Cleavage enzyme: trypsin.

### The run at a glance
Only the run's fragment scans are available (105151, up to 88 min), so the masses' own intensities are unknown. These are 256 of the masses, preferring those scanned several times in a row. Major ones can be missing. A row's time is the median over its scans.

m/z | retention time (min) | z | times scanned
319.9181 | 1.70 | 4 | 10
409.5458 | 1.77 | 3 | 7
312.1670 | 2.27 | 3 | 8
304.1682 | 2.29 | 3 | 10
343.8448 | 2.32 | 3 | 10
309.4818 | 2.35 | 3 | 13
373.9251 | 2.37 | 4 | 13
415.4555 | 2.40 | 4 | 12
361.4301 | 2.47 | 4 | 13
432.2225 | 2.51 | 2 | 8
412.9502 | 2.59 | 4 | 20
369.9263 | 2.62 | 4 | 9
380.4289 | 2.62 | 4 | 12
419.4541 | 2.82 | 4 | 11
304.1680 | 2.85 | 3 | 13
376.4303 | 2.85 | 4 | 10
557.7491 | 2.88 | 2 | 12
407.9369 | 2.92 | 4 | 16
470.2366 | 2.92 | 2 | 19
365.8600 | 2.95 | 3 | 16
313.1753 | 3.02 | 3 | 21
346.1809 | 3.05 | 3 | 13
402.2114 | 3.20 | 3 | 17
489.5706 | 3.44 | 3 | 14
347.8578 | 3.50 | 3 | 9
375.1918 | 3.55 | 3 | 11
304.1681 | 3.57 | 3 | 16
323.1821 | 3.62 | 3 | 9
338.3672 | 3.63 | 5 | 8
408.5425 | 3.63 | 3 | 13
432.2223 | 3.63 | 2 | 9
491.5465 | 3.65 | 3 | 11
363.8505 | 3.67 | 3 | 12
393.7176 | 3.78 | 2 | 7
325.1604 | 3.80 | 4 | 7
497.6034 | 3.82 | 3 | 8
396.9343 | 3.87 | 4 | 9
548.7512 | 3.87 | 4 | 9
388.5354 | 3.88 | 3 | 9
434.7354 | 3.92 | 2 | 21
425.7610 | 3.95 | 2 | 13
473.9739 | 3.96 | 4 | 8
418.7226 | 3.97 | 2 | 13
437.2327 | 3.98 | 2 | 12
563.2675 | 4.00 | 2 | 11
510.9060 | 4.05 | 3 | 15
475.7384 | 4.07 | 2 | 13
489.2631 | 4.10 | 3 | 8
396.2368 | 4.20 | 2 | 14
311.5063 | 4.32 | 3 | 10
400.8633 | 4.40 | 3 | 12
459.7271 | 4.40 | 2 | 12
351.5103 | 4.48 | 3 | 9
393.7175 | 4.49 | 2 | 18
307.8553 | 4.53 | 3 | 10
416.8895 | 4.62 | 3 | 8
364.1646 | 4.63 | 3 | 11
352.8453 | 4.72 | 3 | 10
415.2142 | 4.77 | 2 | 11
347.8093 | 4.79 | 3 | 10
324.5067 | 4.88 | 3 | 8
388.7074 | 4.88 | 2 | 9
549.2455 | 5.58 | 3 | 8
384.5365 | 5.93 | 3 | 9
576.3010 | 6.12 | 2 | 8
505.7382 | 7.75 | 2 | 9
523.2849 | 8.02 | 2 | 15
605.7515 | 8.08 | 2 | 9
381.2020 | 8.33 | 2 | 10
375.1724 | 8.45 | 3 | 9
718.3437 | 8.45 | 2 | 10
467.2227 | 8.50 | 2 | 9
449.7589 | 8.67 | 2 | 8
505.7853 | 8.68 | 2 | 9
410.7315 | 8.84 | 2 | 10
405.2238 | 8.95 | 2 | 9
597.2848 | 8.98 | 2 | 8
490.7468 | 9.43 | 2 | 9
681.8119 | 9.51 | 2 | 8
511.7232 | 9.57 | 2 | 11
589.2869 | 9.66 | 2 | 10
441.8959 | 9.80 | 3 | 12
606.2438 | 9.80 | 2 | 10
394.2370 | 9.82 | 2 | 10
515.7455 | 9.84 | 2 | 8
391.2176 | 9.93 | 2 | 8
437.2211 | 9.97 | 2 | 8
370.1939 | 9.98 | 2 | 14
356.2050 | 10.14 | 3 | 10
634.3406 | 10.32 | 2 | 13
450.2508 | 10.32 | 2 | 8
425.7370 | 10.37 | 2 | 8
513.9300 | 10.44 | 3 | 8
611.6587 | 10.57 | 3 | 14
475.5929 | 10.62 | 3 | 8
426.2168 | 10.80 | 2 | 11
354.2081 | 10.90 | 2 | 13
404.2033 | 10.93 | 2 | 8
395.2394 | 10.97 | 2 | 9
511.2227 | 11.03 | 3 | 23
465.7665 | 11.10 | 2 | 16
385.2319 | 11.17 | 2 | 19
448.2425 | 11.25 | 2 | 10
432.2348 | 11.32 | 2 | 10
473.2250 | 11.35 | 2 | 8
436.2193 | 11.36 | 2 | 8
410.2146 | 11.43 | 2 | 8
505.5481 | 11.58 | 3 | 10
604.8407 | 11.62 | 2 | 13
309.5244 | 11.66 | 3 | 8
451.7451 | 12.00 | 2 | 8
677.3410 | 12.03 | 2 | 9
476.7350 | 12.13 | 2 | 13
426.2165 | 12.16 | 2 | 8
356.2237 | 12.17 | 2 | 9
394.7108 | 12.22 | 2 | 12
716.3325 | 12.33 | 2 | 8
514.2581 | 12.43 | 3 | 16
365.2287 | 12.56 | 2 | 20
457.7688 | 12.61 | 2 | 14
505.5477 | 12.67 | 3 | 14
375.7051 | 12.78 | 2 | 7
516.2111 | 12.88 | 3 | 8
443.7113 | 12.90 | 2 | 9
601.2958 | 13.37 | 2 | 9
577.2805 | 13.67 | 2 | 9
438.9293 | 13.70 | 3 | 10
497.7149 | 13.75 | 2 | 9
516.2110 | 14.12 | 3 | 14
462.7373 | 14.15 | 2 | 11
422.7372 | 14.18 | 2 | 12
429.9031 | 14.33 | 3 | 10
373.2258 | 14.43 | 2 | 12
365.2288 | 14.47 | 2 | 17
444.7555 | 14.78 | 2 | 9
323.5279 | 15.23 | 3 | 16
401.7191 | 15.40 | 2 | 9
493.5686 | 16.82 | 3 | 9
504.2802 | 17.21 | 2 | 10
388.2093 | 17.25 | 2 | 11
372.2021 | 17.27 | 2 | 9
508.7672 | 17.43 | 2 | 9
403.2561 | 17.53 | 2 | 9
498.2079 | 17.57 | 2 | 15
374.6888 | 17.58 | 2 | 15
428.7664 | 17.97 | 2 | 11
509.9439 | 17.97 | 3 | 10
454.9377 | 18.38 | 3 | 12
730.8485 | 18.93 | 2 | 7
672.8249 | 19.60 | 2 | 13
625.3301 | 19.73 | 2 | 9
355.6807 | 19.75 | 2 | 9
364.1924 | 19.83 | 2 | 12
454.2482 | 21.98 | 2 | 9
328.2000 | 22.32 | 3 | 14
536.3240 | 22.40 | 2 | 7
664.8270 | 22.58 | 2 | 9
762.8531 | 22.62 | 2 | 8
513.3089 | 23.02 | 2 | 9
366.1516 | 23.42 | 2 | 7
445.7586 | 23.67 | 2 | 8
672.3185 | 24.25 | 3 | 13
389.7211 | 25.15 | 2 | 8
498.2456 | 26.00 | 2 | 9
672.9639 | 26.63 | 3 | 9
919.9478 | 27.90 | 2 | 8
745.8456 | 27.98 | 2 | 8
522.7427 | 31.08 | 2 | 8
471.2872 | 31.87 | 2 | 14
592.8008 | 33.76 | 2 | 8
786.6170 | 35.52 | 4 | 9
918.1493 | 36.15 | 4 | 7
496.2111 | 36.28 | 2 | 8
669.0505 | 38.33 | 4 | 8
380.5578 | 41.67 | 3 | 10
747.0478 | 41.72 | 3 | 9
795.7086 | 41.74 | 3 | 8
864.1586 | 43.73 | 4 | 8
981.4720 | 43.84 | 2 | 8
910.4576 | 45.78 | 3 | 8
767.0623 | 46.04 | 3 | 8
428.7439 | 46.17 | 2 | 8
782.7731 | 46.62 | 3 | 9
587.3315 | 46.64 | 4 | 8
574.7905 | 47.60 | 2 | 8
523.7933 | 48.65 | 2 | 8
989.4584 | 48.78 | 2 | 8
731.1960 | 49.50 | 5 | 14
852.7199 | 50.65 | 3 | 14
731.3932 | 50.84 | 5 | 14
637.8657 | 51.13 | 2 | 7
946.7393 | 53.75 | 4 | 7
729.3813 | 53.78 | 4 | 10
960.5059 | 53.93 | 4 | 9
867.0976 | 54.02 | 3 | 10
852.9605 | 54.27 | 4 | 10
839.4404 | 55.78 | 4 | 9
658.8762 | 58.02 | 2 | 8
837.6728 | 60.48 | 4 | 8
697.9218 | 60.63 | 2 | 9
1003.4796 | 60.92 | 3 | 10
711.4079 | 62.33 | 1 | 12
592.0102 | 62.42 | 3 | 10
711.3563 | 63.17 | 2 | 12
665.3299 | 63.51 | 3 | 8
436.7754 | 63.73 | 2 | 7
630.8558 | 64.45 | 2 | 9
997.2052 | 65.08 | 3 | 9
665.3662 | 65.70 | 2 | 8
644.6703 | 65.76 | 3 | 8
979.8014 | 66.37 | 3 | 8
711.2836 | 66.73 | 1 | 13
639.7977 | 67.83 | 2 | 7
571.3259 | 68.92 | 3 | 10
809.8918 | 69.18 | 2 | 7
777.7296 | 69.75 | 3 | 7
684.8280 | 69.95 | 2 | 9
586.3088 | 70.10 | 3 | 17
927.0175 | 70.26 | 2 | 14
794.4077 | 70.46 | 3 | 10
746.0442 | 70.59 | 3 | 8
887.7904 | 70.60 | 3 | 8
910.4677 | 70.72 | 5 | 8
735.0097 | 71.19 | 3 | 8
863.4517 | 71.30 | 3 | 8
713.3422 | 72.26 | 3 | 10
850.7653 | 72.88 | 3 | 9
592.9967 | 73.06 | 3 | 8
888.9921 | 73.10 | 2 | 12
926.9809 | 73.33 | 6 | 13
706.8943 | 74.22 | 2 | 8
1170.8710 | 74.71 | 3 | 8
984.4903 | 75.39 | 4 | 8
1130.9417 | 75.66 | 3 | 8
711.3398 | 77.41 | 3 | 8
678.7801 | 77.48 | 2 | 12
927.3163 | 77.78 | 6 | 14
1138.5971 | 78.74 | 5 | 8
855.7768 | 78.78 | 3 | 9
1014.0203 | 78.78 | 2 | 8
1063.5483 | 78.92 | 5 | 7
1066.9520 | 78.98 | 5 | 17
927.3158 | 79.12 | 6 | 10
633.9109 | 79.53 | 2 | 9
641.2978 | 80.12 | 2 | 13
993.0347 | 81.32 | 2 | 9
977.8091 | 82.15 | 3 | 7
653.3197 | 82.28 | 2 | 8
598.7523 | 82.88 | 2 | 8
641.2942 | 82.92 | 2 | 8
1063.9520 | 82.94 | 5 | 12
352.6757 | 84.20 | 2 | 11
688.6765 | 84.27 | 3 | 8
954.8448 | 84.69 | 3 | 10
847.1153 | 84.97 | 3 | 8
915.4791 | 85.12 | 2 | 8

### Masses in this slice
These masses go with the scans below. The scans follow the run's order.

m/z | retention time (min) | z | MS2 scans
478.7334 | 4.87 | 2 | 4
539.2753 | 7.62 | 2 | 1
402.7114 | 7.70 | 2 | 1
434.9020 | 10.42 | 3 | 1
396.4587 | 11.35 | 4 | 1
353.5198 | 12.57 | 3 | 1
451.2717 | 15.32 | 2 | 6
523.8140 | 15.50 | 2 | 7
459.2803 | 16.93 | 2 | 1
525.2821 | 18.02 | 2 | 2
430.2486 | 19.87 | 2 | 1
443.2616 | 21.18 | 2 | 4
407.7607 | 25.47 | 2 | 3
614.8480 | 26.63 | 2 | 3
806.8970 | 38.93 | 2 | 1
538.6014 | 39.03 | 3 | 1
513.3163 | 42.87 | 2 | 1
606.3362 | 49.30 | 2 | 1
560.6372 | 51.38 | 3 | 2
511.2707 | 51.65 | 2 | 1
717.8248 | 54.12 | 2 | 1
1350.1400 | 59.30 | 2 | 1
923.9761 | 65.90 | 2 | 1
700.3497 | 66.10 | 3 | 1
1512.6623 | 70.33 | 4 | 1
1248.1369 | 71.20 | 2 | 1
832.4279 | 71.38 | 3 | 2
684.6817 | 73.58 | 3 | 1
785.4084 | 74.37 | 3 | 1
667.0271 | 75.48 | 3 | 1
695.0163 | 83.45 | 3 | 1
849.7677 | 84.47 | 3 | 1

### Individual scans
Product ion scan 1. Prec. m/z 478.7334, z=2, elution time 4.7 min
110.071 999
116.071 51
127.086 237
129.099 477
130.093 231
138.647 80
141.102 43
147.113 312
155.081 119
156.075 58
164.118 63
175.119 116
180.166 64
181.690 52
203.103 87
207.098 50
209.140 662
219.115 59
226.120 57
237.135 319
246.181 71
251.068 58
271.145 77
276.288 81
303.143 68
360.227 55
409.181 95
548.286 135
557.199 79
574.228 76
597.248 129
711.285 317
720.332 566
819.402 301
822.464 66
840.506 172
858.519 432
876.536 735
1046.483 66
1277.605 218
Labelled peaks:
147.11  y1
246.18  y2
360.23  y3
548.29  y5
720.33  y7
819.40  y8
237.14  b2
409.18  b4
597.25  b6
711.29  b7
209.14  a2
110.07  imm(H)
Peptide candidates:
1) HVGDMGNVK (very high)

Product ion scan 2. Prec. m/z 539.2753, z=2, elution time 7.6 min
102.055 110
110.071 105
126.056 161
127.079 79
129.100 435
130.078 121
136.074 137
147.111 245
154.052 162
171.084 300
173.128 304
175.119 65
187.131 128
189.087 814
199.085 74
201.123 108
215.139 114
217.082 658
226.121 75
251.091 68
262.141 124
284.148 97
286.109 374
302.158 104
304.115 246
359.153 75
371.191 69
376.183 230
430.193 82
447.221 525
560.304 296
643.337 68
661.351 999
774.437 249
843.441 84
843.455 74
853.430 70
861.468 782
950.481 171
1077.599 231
Labelled peaks:
147.11  y1
262.14  y2
376.18  y3
447.22  y4
560.30  y5
661.35  y6
774.44  y7
861.47  y8
217.08  b2
304.12  b3
359.15  y3-NH3
430.19  y4-NH3
643.34  y6-H2O
843.46  y8-H2O
189.09  a2
173.13  internal SI-CO
201.12  internal SI
215.14  internal IT
102.06  imm(E)
Peptide candidates:
1) SESITIANDK (very high)

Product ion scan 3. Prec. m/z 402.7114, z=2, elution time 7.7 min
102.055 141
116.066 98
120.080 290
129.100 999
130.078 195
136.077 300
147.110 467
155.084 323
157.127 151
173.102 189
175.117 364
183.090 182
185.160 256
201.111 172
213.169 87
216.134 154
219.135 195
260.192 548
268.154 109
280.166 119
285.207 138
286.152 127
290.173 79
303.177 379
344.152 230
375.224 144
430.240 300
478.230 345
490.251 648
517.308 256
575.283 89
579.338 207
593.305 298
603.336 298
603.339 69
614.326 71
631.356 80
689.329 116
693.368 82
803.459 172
Labelled peaks:
147.11  y1
375.22  y3
490.25  y4
603.34  y5
102.06  a1
Peptide candidates:
1) EAIDDIK picked at isotope +1 (very high)

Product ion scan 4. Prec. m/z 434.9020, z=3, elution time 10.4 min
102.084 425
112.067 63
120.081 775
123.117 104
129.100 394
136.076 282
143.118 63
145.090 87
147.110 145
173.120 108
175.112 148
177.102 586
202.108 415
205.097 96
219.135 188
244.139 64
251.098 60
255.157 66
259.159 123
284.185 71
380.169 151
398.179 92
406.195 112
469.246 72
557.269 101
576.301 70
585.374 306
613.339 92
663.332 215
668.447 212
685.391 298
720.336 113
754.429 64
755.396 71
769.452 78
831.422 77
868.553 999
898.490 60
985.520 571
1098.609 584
Labelled peaks:
613.34  y5
769.45  y6
898.49  y7
985.52  y8
1098.61  y9
205.10  b2
177.10  a2
120.08  imm(F)
Peptide candidates:
1) GFISERPNNIR (high)

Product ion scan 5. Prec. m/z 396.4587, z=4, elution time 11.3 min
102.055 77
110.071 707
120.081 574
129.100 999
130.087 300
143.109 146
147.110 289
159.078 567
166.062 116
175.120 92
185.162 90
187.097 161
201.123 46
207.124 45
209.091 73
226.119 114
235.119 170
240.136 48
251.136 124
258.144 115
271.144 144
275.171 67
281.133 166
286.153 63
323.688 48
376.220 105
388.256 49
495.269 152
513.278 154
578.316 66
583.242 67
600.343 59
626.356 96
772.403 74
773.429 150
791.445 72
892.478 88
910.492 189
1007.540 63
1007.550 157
Labelled peaks:
147.11  y1
275.17  y2
376.22  y3
513.28  y4
626.36  y5
773.43  y6
910.49  y7
1007.54  y8
129.10  y1-H2O
130.09  y1-NH3
258.14  y2-NH3
495.27  y4-H2O
892.48  y7-H2O
159.08  a2
207.12  internal PH-CO
235.12  internal PH
110.07  imm(H)
120.08  imm(F)
Peptide candidates:
1) DANKFPHFIHTQK (very high)

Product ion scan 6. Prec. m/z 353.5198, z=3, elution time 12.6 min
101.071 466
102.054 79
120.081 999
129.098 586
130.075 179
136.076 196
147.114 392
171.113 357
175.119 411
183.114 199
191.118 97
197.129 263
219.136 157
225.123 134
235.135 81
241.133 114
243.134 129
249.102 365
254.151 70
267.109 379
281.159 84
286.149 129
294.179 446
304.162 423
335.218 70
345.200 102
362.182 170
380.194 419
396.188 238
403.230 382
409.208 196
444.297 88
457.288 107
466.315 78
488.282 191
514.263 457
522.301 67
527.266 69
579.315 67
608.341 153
Labelled peaks:
175.12  y1
304.16  y2
403.23  y3
267.11  b2
380.19  b3
527.27  b4
286.15  y2-H2O
514.26  y4-NH3
249.10  b2-H2O
362.18  b3-H2O
102.05  a1
101.07  imm(Q)
120.08  imm(F)
Peptide candidates:
1) EHLFQVER picked at isotope +1 (very high)

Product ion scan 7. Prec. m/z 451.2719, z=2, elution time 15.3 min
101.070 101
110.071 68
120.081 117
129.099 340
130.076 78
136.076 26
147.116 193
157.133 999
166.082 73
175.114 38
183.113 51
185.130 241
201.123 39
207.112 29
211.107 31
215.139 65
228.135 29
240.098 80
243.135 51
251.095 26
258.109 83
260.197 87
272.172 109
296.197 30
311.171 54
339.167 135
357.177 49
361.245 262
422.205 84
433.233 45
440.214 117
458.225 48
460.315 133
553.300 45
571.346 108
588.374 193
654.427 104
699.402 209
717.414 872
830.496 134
Labelled peaks:
260.20  y2
361.25  y3
460.32  y4
588.37  y5
717.41  y6
830.50  y7
185.13  b2
571.35  y5-NH3
699.40  y6-H2O
157.13  a2
183.11  internal VT-H2O
201.12  internal VT
215.14  internal TL
228.14  internal QV
240.10  internal EQ-H2O
243.14  internal LE
258.11  internal EQ
339.17  internal EQV-H2O
357.18  internal EQV
458.23  internal EQVT
101.07  imm(Q)
Peptide candidates:
1) ALEQVTLK (very high)

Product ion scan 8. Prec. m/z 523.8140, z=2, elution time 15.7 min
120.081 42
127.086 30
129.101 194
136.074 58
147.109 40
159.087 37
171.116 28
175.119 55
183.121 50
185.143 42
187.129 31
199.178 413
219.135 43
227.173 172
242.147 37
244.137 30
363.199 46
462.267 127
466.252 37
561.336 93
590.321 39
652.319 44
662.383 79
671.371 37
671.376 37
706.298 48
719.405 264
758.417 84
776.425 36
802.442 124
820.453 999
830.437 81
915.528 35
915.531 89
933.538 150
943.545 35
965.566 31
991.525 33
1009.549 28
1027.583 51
Labelled peaks:
175.12  y1
363.20  y3
462.27  y4
561.34  y5
662.38  y6
719.41  y7
820.45  y8
933.54  y9
227.17  b2
802.44  y8-H2O
915.53  y9-H2O
199.18  a2
Peptide candidates:
1) ILTGTVVSTR (very high)

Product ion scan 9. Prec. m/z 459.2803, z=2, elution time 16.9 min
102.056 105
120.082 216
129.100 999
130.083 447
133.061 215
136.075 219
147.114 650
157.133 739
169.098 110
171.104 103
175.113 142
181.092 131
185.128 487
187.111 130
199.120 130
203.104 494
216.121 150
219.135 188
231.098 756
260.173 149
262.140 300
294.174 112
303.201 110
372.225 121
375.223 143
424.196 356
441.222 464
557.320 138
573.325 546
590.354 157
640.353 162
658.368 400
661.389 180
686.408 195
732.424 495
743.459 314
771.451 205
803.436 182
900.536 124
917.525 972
Labelled peaks:
147.11  y1
303.20  y3
590.35  y6
661.39  y7
732.42  y8
185.13  b2
187.11  y2-NH3
573.33  y6-NH3
157.13  a2
Peptide candidates:
1) ALAASSLVGK picked at isotope +1 (very high)

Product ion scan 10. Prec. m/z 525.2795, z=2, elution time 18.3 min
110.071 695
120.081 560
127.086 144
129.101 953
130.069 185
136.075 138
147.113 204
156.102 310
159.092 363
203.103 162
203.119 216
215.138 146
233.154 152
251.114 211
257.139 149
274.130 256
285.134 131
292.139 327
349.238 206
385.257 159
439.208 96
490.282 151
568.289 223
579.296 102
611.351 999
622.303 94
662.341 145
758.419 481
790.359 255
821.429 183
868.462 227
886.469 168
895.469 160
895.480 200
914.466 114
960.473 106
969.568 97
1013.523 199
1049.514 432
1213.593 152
Labelled peaks:
385.26  y3
611.35  y5
758.42  y6
895.48  y7
292.14  b3
439.21  b4
274.13  b3-H2O
127.09  a2
110.07  imm(H)
120.08  imm(F)
Peptide candidates:
1) GPHFPEPLR (high)

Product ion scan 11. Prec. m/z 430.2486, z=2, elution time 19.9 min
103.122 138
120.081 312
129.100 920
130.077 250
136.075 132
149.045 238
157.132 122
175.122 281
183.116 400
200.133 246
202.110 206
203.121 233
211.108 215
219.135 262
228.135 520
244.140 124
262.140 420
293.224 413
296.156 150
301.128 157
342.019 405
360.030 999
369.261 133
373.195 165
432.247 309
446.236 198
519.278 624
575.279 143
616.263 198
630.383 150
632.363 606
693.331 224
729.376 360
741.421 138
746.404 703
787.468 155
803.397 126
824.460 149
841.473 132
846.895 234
Labelled peaks:
262.14  y2
432.25  y4
519.28  y5
632.36  y6
746.40  y7
228.14  b2
729.38  y7-NH3
211.11  b2-NH3
Peptide candidates:
1) LNLSGIDK (very high)

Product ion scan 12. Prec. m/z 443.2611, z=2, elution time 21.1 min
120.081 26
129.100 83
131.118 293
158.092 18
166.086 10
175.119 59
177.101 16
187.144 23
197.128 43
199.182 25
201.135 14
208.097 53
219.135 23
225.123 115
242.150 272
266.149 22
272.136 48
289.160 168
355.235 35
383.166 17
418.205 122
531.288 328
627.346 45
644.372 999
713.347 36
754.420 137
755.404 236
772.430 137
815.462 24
Labelled peaks:
175.12  y1
289.16  y2
418.21  y3
531.29  y4
266.15  y4²⁺
644.37  y5
772.43  y6
242.15  b2
355.24  b3
158.09  y1-NH3
272.14  y2-NH3
627.35  y5-NH3
754.42  y6-H2O
755.40  y6-NH3
225.12  b2-NH3
Peptide candidates:
1) LQLLENR (very high)

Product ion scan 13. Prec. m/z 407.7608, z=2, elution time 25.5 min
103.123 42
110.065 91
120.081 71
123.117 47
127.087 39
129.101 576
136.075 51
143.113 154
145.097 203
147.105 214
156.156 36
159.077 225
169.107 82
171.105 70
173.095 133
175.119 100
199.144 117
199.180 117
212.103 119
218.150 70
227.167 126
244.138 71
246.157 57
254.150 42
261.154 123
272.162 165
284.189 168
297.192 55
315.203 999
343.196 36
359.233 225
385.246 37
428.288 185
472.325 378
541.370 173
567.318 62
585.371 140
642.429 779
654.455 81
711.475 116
Labelled peaks:
175.12  y1
246.16  y2
472.33  y4
642.43  y6
173.10  b2
343.20  b4
212.10  b3-H2O
145.10  a2
315.20  a4
254.15  internal TGL-H2O
272.16  internal TGL
385.25  internal TGLL
Peptide candidates:
1) ATGLLLAR (low)
2) ATGLLIAR (low)
The sequence fits with Ile and with Leu.

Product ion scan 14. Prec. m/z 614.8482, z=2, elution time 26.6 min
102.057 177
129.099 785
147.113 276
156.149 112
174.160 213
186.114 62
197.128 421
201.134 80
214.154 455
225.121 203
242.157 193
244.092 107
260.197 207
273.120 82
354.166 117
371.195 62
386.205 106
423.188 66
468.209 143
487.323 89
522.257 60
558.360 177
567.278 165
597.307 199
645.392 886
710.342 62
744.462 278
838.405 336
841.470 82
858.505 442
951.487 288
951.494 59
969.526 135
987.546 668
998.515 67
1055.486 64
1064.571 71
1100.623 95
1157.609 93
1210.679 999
Labelled peaks:
147.11  y1
260.20  y2
487.32  y4
558.36  y5
645.39  y6
744.46  y7
858.51  y8
987.55  y9
1100.62  y10
371.20  b3
841.47  y8-NH3
969.53  y9-H2O
225.12  b2-NH3
354.17  b3-NH3
468.21  b4-NH3
567.28  b5-NH3
838.41  b8-H2O
951.49  b9-H2O
1064.57  b10-H2O
214.15  a2
244.09  internal EN
273.12  internal SAN
386.21  internal SANI
Peptide candidates:
1) QLENVSANIIK (very high)

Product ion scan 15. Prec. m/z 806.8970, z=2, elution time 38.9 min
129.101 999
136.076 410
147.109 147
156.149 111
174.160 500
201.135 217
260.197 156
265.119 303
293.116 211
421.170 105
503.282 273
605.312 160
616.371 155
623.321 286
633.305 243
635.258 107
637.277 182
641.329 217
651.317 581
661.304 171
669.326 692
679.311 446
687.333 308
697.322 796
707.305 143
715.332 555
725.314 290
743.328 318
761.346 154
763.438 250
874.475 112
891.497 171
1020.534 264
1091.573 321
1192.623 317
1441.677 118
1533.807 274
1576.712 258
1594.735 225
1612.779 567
Labelled peaks:
260.20  y2
503.28  y5
616.37  y6
763.44  y7
891.50  y8
1020.53  y9
1091.57  y10
1192.62  y11
293.12  b2
421.17  b3
129.10  y1-H2O
874.48  y8-NH3
265.12  a2
1612.78  precursor
136.08  imm(Y)
Peptide candidates:
1) YEQTAEQFLGADIK (very high)

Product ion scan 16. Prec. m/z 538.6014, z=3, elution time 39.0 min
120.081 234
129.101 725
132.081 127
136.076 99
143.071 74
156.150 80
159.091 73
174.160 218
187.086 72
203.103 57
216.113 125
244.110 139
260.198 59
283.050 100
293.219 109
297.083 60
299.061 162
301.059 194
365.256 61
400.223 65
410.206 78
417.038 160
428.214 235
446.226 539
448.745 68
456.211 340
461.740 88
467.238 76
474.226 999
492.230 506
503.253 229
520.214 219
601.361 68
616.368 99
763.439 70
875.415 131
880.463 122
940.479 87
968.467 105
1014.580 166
Labelled peaks:
260.20  y2
616.37  y6
763.44  y7
129.10  y1-H2O
120.08  imm(F)
136.08  imm(Y)
Peptide candidates:
1) YEQTAEQFLGADIK picked at isotope +1 (low)

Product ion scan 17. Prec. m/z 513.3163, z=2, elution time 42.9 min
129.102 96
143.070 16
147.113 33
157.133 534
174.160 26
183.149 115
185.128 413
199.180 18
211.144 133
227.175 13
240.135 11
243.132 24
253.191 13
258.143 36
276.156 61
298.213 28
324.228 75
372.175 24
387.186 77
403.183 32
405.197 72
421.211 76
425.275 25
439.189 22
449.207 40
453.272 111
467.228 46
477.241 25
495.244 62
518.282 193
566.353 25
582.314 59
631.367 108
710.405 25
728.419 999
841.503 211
Labelled peaks:
147.11  y1
276.16  y2
405.20  y3
518.28  y4
631.37  y5
728.42  y6
841.50  y7
185.13  b2
298.21  b3
129.10  y1-H2O
258.14  y2-H2O
387.19  y3-H2O
710.41  y6-H2O
157.13  a2
183.15  internal LP-CO
199.18  internal IL-CO
211.14  internal LP
227.18  internal IL
243.13  internal IE
324.23  internal ILP
372.18  internal IEE
453.27  internal PIIE
582.31  internal PIIEE
Peptide candidates:
1) AILPIIEEK (very high)

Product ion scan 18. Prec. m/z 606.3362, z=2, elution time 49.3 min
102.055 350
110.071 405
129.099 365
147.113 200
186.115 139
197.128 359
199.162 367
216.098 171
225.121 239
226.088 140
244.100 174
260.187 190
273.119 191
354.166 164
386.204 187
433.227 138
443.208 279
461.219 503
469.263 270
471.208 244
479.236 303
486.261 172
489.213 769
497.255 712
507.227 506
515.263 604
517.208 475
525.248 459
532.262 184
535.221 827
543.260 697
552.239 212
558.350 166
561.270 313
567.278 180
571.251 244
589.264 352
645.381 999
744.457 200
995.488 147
Against scan 14, the neutral mass is about 17.02 Da lighter. Recurring here: that scan's y1, y5, y6 and y7. Moved by the same mass: scan 14's b3 to 354.17.
Labelled peaks:
147.11  y1
558.35  y5
645.38  y6
744.46  y7
225.12  b2
354.17  b3
567.28  b5
197.13  a2
102.06  imm(E)
Peptide candidates:
1) [Gln->pyro-Glu]-QLENVSANIIK (very high)

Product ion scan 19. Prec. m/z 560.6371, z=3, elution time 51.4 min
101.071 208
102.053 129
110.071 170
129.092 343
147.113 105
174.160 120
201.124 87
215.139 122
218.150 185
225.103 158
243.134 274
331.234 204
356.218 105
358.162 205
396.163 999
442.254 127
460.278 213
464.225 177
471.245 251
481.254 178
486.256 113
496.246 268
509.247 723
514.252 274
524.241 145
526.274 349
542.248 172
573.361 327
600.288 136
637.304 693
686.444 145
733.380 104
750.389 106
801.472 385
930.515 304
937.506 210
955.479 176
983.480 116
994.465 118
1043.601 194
Labelled peaks:
147.11  y1
218.15  y2
331.23  y3
460.28  y4
573.36  y5
686.44  y6
801.47  y7
930.52  y8
1043.60  y9
396.16  b4
509.25  b5
637.30  b6
750.39  b7
994.47  b9
201.12  y2-NH3
481.25  a5
215.14  internal LE-CO
243.13  internal LE
356.22  internal IIE
358.16  internal LED
471.25  internal LEDI
101.07  imm(Q)
110.07  imm(H)
Peptide candidates:
1) HSGNLQLEDIIEIAK (very high)

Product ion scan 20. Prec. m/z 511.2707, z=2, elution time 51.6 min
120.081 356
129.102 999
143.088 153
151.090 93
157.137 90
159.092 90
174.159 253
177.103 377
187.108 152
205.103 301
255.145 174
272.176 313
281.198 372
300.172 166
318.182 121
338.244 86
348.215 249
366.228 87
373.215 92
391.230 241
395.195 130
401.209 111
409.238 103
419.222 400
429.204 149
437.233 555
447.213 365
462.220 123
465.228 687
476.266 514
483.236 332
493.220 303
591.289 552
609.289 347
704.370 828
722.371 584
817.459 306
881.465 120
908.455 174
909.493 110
Labelled peaks:
462.22  y4
609.29  y5
722.37  y6
908.46  y7
300.17  b2
129.10  y1-H2O
704.37  y6-H2O
272.18  a2
318.18  internal LFG
120.08  imm(F)
159.09  imm(W)
Peptide candidates:
1) LWLFGEEK (very high)

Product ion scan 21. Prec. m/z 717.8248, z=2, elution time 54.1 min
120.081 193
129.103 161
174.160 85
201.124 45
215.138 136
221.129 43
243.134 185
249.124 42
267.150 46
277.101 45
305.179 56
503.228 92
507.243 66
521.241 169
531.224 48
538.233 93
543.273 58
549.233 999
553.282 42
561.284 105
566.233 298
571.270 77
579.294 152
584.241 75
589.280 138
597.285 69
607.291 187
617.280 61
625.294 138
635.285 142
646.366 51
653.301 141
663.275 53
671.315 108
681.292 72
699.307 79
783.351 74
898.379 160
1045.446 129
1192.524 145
Labelled peaks:
305.18  y3
507.24  y5
783.35  y7
898.38  y8
1045.45  y9
1192.52  y10
243.13  b2
129.10  y1-H2O
215.14  a2
120.08  imm(F)
Peptide candidates:
1) IEFFDFESDTGK (very high)

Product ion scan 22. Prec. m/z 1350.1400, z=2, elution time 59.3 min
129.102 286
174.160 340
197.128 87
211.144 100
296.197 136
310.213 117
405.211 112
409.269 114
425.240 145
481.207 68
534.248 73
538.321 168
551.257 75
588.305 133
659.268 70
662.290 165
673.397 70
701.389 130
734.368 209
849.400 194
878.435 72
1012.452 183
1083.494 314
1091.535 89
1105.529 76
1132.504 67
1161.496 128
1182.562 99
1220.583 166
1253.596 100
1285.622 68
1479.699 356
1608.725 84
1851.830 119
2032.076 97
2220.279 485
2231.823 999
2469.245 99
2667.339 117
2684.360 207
Labelled peaks:
405.21  y4
534.25  y5
734.37  y7
849.40  y8
1012.45  y9
1083.49  y10
1182.56  y11
1253.60  y12
1479.70  y14
1608.73  y15
1851.83  y18
211.14  b2
310.21  b3
538.32  b5
701.39  b6
1091.54  b10
1220.58  b11
129.10  y1-H2O
296.20  internal PVV
425.24  internal PVVE
588.31  internal PVVEY
Peptide candidates:
1) IPVVEYFGGEEPEAVAYDSLESGNK (very high)

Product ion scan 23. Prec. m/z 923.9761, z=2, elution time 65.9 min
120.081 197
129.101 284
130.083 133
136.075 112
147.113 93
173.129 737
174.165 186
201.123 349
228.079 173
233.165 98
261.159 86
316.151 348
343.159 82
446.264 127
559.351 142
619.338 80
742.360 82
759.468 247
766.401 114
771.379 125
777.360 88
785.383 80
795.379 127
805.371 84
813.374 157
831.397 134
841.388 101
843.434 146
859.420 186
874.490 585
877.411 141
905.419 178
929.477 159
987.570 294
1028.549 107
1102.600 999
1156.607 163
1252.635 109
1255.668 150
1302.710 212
Labelled peaks:
147.11  y1
619.34  y6
766.40  y7
929.48  y8
1028.55  y9
1156.61  y10
1255.67  y11
129.10  y1-H2O
120.08  imm(F)
136.08  imm(Y)
Peptide candidates:
1) FAGSEVVQVYFSALNSK picked at isotope +1 (high)

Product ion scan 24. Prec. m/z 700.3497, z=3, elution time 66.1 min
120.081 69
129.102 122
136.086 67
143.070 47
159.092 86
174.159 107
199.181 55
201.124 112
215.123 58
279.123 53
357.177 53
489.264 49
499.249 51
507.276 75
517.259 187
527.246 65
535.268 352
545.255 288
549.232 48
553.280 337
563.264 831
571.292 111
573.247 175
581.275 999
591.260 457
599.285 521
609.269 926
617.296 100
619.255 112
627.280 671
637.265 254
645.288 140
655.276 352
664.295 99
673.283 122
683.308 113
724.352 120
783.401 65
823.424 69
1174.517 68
Labelled peaks:
724.35  y6
823.42  y7
357.18  b3
129.10  y1-H2O
201.12  a2
120.08  imm(F)
Peptide candidates:
1) DIQFVEDN[Deamidated]SLLVSEIM[Oxidation]TK picked at isotope +1 (very low)
2) DIQFVEDNSLLVSEIM[Oxidation]TK picked at isotope +2 (very low)
Deamidation and a 13C precursor both add about 1 Da.

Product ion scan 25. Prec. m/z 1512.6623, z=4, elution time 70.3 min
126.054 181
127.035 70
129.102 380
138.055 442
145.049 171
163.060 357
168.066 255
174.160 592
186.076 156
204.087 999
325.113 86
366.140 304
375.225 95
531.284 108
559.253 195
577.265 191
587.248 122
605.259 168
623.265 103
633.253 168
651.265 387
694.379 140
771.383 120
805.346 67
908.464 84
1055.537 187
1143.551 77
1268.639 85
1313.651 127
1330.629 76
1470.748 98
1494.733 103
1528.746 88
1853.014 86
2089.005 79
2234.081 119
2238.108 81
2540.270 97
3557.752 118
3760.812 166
Labelled peaks: none
Peptide candidates: not identified

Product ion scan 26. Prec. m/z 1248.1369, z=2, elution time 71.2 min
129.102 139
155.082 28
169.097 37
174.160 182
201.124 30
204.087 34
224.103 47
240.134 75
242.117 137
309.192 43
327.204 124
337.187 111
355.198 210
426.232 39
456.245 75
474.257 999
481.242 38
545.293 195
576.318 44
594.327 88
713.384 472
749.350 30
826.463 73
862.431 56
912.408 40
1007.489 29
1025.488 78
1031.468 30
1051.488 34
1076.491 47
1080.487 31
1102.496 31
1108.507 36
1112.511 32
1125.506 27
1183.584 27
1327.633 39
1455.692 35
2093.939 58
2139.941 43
Labelled peaks:
474.26  y5
545.29  y6
713.38  y8
826.46  y9
862.43  b9
1025.49  b10
1112.51  b11
1327.63  b13
1455.69  b15
456.25  y5-H2O
1007.49  b10-H2O
155.08  internal PG
169.10  internal PA
201.12  internal IS
240.13  internal PAA
337.19  internal PAAP
355.20  internal PGSL
481.24  internal PAAPGS
Peptide candidates:
1) AIISGSADFYSNTGALTLPAAPGSLT (high)

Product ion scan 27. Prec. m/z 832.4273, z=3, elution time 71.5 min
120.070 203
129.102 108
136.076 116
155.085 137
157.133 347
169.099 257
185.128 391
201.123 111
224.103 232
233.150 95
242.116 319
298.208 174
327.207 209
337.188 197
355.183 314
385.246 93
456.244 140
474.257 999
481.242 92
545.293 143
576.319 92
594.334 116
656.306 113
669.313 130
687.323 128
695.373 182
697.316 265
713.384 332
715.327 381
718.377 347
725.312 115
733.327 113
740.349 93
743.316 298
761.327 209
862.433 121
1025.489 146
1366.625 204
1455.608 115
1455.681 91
Same neutral mass as scan 26, at another charge and at about the same time. The peaks in common include that scan's b9, b10, b15, y5, y6 and y8.
Labelled peaks:
233.15  y2
474.26  y5
545.29  y6
713.38  y8
185.13  b2
385.25  b4
862.43  b9
1025.49  b10
1455.68  b15
456.24  y5-H2O
695.37  y8-H2O
1366.63  b14-H2O
157.13  a2
169.10  internal PA
201.12  internal IS
224.10  internal PGS-H2O
242.12  internal PGS
337.19  internal PAAP
481.24  internal PAAPGS
136.08  imm(Y)
Peptide candidates:
1) AIISGSADFYSNTGALTLPAAPGSLT (high)

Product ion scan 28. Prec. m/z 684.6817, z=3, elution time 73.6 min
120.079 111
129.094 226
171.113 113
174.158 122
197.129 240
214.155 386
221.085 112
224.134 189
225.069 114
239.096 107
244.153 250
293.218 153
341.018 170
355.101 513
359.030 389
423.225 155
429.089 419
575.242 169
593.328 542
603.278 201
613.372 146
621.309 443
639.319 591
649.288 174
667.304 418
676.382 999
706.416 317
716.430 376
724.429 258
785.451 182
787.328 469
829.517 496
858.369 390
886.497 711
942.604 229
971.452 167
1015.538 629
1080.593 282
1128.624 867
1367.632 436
Labelled peaks:
423.23  y3
593.33  y5
706.42  y6
1080.59  y10
197.13  b2
787.33  b7
858.37  b8
971.45  b9
120.08  imm(F)
Peptide candidates:
1) VPANEM[Oxidation]EAISSSLLGIFEK picked at isotope +1 (high)

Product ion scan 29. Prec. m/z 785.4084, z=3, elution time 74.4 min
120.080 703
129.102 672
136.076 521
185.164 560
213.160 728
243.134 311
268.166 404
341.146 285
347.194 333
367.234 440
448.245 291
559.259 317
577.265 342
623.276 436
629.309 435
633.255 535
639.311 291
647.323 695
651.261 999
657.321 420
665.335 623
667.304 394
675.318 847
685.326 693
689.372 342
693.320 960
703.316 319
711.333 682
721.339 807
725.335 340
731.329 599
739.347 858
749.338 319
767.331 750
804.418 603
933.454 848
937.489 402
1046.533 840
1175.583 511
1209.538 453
Labelled peaks:
347.19  y3
448.25  y4
689.37  y6
804.42  y7
933.45  y8
1046.53  y9
1175.58  y10
213.16  b2
129.10  y1-H2O
185.16  a2
Peptide candidates:
1) VLLPDEVDGLQELEDQLTAEK (high)

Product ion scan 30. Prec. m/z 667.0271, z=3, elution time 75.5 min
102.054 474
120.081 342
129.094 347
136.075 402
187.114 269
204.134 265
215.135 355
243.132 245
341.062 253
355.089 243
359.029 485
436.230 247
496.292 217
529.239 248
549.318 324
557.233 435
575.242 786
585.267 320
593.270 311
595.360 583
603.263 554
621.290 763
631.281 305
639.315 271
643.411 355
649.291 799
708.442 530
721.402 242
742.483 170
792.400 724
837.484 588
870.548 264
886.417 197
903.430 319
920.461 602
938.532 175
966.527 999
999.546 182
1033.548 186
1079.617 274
Labelled peaks:
436.23  y3
549.32  y4
792.40  y6
920.46  y7
1033.55  y8
496.29  b4
595.36  b5
708.44  b6
837.48  b7
966.53  b8
1079.62  b9
903.43  y7-NH3
938.53  a8
102.05  imm(E)
120.08  imm(F)
Peptide candidates:
1) RIPEVLEELQQDLFNR (very high)

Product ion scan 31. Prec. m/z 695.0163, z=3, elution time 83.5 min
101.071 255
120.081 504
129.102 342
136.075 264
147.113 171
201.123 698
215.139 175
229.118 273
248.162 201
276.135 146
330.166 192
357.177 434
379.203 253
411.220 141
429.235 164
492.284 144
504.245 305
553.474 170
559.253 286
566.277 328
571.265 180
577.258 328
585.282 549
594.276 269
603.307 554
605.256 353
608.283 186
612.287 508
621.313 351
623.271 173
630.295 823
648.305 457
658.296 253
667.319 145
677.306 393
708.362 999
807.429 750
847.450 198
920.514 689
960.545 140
Labelled peaks:
147.11  y1
248.16  y2
379.20  y3
492.28  y4
708.36  y6
807.43  y7
920.51  y8
229.12  b2
357.18  b3
504.25  b4
129.10  y1-H2O
201.12  a2
276.14  internal QF
330.17  internal SEI
429.24  internal N[Deamidated]SLL
101.07  imm(Q)
120.08  imm(F)
Peptide candidates:
1) DIQFVEDN[Deamidated]SLLVSEIMTK picked at isotope +1 (high)

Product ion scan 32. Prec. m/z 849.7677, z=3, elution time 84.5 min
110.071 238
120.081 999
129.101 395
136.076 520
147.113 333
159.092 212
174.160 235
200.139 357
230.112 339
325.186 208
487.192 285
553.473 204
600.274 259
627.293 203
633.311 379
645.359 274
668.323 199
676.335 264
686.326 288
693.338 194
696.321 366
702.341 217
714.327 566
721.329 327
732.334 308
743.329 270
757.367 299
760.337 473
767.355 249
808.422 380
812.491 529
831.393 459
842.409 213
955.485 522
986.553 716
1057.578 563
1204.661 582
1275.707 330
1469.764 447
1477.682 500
Labelled peaks:
147.11  y1
812.49  y7
986.55  y9
1057.58  y10
1204.66  y11
1275.71  y12
600.27  b5
955.49  b8
129.10  y1-H2O
696.32  b6-NH3
325.19  internal PQV
120.08  imm(F)
Peptide candidates:
1) NDQELIELCNVAFASSPQVLVEK picked at isotope +1 (high)

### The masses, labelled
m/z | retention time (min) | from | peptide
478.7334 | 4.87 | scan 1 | HVGDMGNVK
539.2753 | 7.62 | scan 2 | SESITIANDK
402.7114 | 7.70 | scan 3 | EAIDDIK picked at isotope +1
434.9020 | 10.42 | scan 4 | GFISERPNNIR
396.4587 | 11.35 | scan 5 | DANKFPHFIHTQK
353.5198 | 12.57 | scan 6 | EHLFQVER picked at isotope +1
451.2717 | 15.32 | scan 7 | ALEQVTLK
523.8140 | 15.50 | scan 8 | ILTGTVVSTR
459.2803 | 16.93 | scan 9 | ALAASSLVGK picked at isotope +1
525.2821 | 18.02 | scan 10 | GPHFPEPLR
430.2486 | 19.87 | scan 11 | LNLSGIDK
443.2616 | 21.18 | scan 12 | LQLLENR
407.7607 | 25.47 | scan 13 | ATGLLLAR (I or L uncertain)
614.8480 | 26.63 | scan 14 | QLENVSANIIK
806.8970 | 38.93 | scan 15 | YEQTAEQFLGADIK
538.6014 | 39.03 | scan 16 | YEQTAEQFLGADIK picked at isotope +1 (uncertain)
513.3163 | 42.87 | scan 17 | AILPIIEEK
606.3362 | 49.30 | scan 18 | [Gln->pyro-Glu]-QLENVSANIIK
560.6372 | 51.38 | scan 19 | HSGNLQLEDIIEIAK
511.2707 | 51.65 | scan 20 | LWLFGEEK
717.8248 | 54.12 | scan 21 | IEFFDFESDTGK
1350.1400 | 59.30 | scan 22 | IPVVEYFGGEEPEAVAYDSLESGNK
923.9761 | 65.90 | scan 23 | FAGSEVVQVYFSALNSK picked at isotope +1
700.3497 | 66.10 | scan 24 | DIQFVEDN[Deamidated]SLLVSEIM[Oxidation]TK picked at isotope +1 (only a guess)
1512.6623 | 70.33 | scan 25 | unknown
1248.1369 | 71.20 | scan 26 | AIISGSADFYSNTGALTLPAAPGSLT
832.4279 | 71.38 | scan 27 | AIISGSADFYSNTGALTLPAAPGSLT
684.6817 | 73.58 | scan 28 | VPANEM[Oxidation]EAISSSLLGIFEK picked at isotope +1
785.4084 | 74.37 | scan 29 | VLLPDEVDGLQELEDQLTAEK
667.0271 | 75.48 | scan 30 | RIPEVLEELQQDLFNR
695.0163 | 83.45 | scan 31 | DIQFVEDN[Deamidated]SLLVSEIMTK picked at isotope +1
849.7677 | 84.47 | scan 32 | NDQELIELCNVAFASSPQVLVEK picked at isotope +1